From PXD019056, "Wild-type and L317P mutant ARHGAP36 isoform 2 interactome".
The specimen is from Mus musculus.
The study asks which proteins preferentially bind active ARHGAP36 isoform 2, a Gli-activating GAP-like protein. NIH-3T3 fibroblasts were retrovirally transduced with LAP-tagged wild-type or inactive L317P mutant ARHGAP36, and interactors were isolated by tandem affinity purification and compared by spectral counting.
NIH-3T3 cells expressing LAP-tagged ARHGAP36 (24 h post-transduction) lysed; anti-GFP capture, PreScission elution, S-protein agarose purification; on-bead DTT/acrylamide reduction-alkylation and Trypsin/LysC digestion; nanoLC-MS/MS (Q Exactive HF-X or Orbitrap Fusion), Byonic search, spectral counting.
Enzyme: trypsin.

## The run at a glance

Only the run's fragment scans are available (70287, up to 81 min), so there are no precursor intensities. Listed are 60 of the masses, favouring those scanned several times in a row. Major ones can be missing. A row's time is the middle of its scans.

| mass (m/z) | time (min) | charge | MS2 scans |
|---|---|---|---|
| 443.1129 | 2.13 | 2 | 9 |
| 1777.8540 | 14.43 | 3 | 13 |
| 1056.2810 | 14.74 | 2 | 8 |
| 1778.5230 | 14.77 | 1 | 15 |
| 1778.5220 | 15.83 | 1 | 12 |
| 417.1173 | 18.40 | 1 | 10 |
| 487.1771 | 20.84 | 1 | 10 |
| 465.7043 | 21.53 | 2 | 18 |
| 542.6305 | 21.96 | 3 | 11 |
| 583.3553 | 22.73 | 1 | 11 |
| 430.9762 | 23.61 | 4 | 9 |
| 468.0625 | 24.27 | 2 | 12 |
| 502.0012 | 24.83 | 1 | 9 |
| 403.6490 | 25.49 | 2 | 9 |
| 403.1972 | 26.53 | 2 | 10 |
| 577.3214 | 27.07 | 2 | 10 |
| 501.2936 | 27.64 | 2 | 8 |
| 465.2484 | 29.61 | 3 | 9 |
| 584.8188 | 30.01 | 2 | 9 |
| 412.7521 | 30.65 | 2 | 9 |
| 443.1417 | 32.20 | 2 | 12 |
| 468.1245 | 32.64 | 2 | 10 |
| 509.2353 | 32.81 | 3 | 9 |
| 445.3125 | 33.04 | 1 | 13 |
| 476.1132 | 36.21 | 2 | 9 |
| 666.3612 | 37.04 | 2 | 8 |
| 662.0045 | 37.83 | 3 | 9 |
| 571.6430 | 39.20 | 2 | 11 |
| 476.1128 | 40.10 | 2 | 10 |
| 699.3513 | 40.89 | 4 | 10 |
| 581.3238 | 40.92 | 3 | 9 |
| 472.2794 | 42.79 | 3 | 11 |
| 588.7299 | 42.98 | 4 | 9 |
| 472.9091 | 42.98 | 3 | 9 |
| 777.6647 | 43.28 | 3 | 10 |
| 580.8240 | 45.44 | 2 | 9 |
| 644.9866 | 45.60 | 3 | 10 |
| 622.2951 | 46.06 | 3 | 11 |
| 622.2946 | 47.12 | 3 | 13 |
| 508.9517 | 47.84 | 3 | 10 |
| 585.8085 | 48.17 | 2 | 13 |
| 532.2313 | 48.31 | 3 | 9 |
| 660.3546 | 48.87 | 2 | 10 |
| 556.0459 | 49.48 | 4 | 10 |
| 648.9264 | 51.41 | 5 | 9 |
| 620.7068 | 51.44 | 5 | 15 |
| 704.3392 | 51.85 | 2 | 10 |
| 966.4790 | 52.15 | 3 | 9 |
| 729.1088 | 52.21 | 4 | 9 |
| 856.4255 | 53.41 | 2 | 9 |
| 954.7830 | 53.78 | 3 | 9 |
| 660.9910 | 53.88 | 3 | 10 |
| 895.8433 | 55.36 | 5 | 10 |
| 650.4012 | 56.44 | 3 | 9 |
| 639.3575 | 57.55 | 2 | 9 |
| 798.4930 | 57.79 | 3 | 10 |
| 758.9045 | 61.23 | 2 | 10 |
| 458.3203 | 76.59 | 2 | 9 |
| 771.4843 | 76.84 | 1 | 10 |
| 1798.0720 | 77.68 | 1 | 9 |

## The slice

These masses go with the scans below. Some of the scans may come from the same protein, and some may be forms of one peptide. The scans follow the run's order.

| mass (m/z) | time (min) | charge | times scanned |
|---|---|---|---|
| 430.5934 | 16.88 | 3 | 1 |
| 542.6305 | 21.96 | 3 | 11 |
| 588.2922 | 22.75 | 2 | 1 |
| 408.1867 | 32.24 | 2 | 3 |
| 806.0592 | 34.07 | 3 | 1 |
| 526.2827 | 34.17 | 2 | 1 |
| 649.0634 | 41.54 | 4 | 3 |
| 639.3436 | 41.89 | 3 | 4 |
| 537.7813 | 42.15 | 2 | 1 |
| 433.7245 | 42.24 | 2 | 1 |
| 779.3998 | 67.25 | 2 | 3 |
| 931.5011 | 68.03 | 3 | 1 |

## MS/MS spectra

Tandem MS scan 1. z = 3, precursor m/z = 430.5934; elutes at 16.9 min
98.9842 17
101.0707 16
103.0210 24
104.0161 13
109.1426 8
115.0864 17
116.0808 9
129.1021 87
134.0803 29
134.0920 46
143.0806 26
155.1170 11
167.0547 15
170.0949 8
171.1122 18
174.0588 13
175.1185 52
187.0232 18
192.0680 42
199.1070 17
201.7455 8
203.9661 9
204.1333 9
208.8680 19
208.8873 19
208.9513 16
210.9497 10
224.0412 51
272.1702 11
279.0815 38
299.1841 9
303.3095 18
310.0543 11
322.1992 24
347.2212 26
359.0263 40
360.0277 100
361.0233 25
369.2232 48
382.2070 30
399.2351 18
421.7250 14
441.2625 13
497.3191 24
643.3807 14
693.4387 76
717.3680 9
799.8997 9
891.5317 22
Leading candidate: KAAQPTPVKPPR
Probability correct: 99%
From: Caveolae-associated protein 3 (Cavin3, Q91VJ2)
Ion assignments:
* 101.0707 = immonium Q
* 175.1185 = y1
* 272.1702 = y2
* 347.2212 = y6++
* 369.2232 = y3
* 382.2070 = b4-NH3
* 399.2351 = b4
* 497.3191 = y4
* 693.4387 = y6
* 891.5317 = y8

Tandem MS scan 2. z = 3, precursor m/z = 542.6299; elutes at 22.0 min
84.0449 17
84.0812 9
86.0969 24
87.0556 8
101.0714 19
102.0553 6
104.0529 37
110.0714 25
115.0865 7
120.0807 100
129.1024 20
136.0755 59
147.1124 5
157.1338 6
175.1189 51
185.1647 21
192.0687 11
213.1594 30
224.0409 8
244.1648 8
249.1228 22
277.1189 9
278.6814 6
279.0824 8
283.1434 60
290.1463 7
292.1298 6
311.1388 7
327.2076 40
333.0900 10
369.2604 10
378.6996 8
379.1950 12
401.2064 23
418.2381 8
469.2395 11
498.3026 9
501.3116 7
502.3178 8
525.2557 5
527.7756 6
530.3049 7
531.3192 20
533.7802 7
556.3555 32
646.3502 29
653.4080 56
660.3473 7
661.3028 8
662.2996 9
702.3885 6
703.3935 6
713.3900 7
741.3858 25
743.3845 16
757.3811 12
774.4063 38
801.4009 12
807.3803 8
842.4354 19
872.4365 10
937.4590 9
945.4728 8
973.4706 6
Leading candidate: RIVEQDTMPPKGVR
Probability correct: 99%
From: ATP-dependent RNA helicase DDX3X (Ddx3x, Q62167) (or a close relative)
Ion assignments:
* 84.0449 = immonium E-H2O
* 84.0812 = immonium K-NH3
* 86.0969 = immonium L/I
* 101.0714 = immonium Q
* 102.0553 = immonium E
* 104.0529 = immonium M
* 175.1189 = y1
* 278.6814 = y5++
* 327.2076 = y6++
* 369.2604 = b3
* 498.3026 = b4
* 556.3555 = y5
* 653.4080 = y6
* 713.3900 = a6
* 741.3858 = b6
* 842.4354 = b7
* 973.4706 = b8

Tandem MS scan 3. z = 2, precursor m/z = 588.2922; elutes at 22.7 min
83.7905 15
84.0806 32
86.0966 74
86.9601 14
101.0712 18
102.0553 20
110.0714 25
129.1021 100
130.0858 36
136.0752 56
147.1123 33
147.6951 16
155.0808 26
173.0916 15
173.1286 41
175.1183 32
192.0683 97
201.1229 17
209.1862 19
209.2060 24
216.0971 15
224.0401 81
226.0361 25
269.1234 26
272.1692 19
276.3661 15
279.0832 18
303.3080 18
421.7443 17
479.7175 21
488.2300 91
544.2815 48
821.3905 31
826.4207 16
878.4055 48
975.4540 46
Leading candidate: ISPGNYGNTPR
Probability correct: 99%
From: Terminal uridylyltransferase 7 (Tut7, Q5BLK4)
Ion assignments:
* 86.0966 = immonium L/I
* 136.0752 = immonium Y
* 155.0808 = internal PG
* 173.1286 = a2
* 175.1183 = y1
* 201.1229 = b2
* 216.0971 = internal NT
* 269.1234 = internal PGN
* 272.1692 = y2
* 479.7175 = y9-NH3++
* 488.2300 = y9++
* 544.2815 = y5
* 821.3905 = y7
* 878.4055 = y8
* 975.4540 = y9

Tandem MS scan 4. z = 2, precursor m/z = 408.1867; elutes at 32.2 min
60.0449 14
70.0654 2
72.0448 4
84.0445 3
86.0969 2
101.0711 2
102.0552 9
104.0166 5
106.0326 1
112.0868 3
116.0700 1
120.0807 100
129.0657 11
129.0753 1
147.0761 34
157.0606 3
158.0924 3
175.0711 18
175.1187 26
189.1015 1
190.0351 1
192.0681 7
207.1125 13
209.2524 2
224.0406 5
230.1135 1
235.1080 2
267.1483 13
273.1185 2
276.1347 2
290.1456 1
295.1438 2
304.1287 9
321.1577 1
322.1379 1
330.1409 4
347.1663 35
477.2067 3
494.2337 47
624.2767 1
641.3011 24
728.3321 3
Leading candidate: SSFFGDR
Probability correct: 99%
From: ATP-dependent RNA helicase DDX3X (Ddx3x, Q62167)
Ion assignments:
* 60.0449 = a1
* 112.0868 = immonium R-NH3
* 120.0807 = immonium F
* 147.0761 = a2
* 157.0606 = b2-H2O
* 158.0924 = y1-NH3
* 175.0711 = b2
* 175.1187 = y1
* 207.1125 = internal SF-CO
* 235.1080 = internal SF
* 267.1483 = internal FF-CO
* 273.1185 = y2-NH3
* 290.1456 = y2
* 295.1438 = internal FF
* 304.1287 = b3-H2O
* 321.1577 = y5++
* 322.1379 = b3
* 330.1409 = y3-NH3
* 347.1663 = y3
* 477.2067 = y4-NH3
* 494.2337 = y4
* 624.2767 = y5-NH3
* 641.3011 = y5
* 728.3321 = y6

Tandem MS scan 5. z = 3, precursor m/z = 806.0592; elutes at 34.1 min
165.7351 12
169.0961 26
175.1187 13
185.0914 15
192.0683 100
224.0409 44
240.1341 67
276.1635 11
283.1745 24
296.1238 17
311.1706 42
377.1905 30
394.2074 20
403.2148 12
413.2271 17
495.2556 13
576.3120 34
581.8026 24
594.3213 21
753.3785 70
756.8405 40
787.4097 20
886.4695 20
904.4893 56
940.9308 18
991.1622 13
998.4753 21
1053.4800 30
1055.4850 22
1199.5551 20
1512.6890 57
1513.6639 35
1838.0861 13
Leading candidate: APAAPAGPATVPSEGSGGSTPGWHTR
Probability correct: 90%
From: Major centromere autoantigen B (Cenpb, P27790)
Ion assignments:
* 169.0961 = b2
* 175.1187 = y1
* 185.0914 = internal PS
* 240.1341 = b3
* 276.1635 = y2
* 283.1745 = a4
* 311.1706 = b4
* 377.1905 = y6++
* 394.2074 = internal PAGPA
* 413.2271 = y3
* 495.2556 = internal PAGPAT
* 753.3785 = y6
* 756.8405 = y15++
* 787.4097 = b10-H2O
* 886.4695 = b11-H2O
* 904.4893 = b11
* 940.9308 = y19++
* 998.4753 = y9
* 1055.4850 = y10
* 1199.5551 = y12
* 1512.6890 = y15

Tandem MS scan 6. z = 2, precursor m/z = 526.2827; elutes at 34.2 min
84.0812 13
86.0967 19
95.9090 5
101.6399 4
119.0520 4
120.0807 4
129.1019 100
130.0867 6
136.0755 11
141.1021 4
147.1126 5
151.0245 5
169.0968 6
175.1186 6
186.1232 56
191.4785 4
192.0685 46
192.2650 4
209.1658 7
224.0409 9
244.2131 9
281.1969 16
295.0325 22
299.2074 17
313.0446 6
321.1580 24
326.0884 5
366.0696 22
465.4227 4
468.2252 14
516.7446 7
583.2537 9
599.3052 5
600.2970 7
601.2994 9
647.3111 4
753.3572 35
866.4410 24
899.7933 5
Leading candidate: GKIGLDFC(+71.04)K
Probability correct: 99%
From: ATP-dependent RNA helicase DDX3X (Ddx3x, Q62167) (or a close relative)
Ion assignments:
* 84.0812 = immonium K-NH3
* 86.0967 = immonium L/I
* 120.0807 = immonium F
* 129.1019 = y1-H2O
* 130.0867 = y1-NH3
* 147.1126 = y1
* 169.0968 = b2-NH3
* 186.1232 = b2
* 281.1969 = b3-H2O
* 299.2074 = b3
* 321.1580 = y2
* 468.2252 = y3
* 583.2537 = y4
* 753.3572 = y6
* 866.4410 = y7

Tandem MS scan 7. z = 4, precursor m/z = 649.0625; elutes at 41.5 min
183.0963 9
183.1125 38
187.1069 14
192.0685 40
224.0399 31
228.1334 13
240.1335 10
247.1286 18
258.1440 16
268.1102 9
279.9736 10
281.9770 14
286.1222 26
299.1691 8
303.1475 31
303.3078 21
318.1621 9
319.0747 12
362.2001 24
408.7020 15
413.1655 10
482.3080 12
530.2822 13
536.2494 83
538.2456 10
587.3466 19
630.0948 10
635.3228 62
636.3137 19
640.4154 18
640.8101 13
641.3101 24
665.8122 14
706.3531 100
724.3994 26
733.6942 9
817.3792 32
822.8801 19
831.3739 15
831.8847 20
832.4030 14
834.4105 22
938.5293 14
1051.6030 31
Leading candidate: none found

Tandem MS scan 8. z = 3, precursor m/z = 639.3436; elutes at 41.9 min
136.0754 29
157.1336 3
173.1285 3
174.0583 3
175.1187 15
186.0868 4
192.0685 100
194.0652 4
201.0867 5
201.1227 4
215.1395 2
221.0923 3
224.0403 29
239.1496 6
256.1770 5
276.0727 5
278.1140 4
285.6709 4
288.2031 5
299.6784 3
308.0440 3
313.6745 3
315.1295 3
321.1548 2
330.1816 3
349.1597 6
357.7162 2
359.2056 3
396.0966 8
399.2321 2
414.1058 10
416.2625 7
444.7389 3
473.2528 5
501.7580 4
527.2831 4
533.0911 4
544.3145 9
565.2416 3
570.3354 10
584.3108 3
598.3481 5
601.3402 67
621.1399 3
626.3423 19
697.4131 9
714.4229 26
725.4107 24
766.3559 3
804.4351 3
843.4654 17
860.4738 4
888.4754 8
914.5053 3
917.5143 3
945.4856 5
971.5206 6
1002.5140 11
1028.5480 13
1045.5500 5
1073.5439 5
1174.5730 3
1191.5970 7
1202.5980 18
Leading candidate: VRPC(+71.04)VVYGGAEIGQQIR
Probability correct: 99%
From: ATP-dependent RNA helicase DDX3X (Ddx3x, Q62167)
Ion assignments:
* 136.0754 = immonium Y
* 175.1187 = y1
* 186.0868 = internal GQ
* 201.0867 = internal AE
* 221.0923 = internal YG
* 239.1496 = b2-NH3
* 256.1770 = b2
* 278.1140 = internal YGG
* 288.2031 = y2
* 313.6745 = b5++
* 315.1295 = internal GGAE
* 357.7162 = y6++
* 399.2321 = y3-NH3
* 416.2625 = y3
* 444.7389 = b7++
* 473.2528 = b8++
* 501.7580 = b9++
* 527.2831 = b4
* 544.3145 = y4
* 584.3108 = y5-NH3
* 598.3481 = a5
* 601.3402 = y5
* 626.3423 = b5
* 697.4131 = a6
* 714.4229 = y6
* 725.4107 = b6
* 843.4654 = y7
* 860.4738 = a7
* 888.4754 = b7
* 914.5053 = y8
* 945.4856 = b8
* 971.5206 = y9
* 1002.5140 = b9
* 1028.5480 = y10
* 1073.5439 = b10
* 1174.5730 = y11-NH3
* 1191.5970 = y11
* 1202.5980 = b11

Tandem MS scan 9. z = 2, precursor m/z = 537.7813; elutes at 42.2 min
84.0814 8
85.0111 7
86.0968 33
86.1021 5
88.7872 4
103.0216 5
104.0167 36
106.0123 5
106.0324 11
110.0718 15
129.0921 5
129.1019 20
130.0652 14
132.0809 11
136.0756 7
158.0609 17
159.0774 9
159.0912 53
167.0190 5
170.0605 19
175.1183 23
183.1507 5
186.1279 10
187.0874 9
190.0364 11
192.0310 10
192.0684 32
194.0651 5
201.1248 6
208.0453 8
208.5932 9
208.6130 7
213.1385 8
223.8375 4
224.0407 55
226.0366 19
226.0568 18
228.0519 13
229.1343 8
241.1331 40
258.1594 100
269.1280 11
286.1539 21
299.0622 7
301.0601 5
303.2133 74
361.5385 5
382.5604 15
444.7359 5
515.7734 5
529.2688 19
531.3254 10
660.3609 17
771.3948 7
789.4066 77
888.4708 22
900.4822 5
Leading candidate: WVEEIDKR
Probability correct: 50%
Runners-up: WVEELDKR (50%)
Mass alone cannot separate the I and L versions.
From: ATP-dependent RNA helicase DDX3X (Ddx3x, Q62167) (or a close relative)
Ion assignments (best match):
* 84.0814 = immonium K-NH3
* 86.0968 = immonium L/I
* 159.0912 = immonium W
* 175.1183 = y1
* 258.1594 = a2
* 286.1539 = b2
* 303.2133 = y2
* 444.7359 = y7++
* 529.2688 = precursor-NH3++
* 531.3254 = y4
* 660.3609 = y5
* 771.3948 = y6-H2O
* 789.4066 = y6
* 888.4708 = y7

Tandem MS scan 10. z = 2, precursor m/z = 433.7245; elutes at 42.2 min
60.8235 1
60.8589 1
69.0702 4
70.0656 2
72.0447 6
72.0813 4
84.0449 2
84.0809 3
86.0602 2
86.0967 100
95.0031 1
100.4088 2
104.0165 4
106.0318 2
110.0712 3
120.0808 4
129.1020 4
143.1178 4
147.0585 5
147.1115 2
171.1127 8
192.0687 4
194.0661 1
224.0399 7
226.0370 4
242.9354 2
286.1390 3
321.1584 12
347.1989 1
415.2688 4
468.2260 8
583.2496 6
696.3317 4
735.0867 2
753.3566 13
Compared with scan 6, this peptide measures about 185.12 Da lighter. Shared peaks include scan 6's y1, y2, y3, y4 and y6.
Leading candidate: IGLDFC(+71.04)K
Probability correct: 99%
From: ATP-dependent RNA helicase DDX3X (Ddx3x, Q62167) (or a close relative)
Ion assignments:
* 84.0809 = immonium K-NH3
* 86.0967 = immonium L/I
* 120.0808 = immonium F
* 129.1020 = y1-H2O
* 143.1178 = a2
* 147.1115 = y1
* 171.1127 = b2
* 286.1390 = internal GLD
* 321.1584 = y2
* 468.2260 = y3
* 583.2496 = y4
* 696.3317 = y5
* 753.3566 = y6

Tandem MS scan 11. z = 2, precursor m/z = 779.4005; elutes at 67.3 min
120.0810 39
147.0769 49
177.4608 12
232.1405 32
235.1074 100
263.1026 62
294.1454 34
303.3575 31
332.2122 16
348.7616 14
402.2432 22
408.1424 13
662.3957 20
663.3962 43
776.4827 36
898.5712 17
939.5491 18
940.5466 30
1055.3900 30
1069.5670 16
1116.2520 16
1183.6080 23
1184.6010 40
Leading candidate: DFLDEYIFLAVGR
Probability correct: 90%
From: ATP-dependent RNA helicase DDX3X (Ddx3x, Q62167) (or a close relative)
Ion assignments:
* 120.0810 = immonium F
* 232.1405 = y2
* 235.1074 = a2
* 263.1026 = b2
* 402.2432 = y4
* 408.1424 = internal DEY
* 662.3957 = y6

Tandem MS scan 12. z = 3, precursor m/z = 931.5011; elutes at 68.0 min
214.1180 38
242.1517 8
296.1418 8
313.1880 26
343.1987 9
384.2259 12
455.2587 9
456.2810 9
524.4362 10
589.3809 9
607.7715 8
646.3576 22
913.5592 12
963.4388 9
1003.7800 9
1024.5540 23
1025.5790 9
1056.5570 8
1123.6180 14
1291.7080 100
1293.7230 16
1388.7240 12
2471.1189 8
Leading candidate: NVVAATSGLNSFNLIPAVGLNVYSMLK
Probability correct: 90%
From: Large ribosomal subunit protein uL4m (Mrpl4, Q9DCU6)
Ion assignments:
* 214.1180 = b2
* 242.1517 = internal VAA
* 313.1880 = b3
* 343.1987 = internal VAAT
* 384.2259 = b4
* 455.2587 = b5
* 646.3576 = y12++
* 1024.5540 = y9
* 1123.6180 = y10
* 1291.7080 = y12
* 1388.7240 = b14

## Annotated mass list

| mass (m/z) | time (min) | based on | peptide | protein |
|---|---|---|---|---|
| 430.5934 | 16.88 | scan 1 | KAAQPTPVKPPR | Cavin3 |
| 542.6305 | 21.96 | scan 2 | RIVEQDTMPPKGVR | Ddx3x (or a close relative) |
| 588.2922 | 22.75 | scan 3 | ISPGNYGNTPR | Tut7 |
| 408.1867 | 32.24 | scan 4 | SSFFGDR | Ddx3x |
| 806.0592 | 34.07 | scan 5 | APAAPAGPATVPSEGSGGSTPGWHTR | Cenpb |
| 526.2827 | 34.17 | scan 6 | GKIGLDFC(+71.04)K | Ddx3x (or a close relative) |
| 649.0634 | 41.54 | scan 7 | unassigned | - |
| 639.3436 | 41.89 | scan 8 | VRPC(+71.04)VVYGGAEIGQQIR | Ddx3x |
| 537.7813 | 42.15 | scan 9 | WVEEIDKR (I or L uncertain) | Ddx3x (or a close relative) |
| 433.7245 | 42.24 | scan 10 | IGLDFC(+71.04)K | Ddx3x (or a close relative) |
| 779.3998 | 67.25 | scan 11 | DFLDEYIFLAVGR | Ddx3x (or a close relative) |
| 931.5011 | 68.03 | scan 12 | NVVAATSGLNSFNLIPAVGLNVYSMLK | Mrpl4 |

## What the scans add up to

- Scans 2, 4, 6, 8, 9, 10 and 11: 7 peptides of ATP-dependent RNA helicase DDX3X (Ddx3x, Q62167). These scans cover residues 82-88, 295-311, 334-342, 363-376, 395-407 and 421-428 of its 662 residues. 5 of the peptides could also come from a close relative.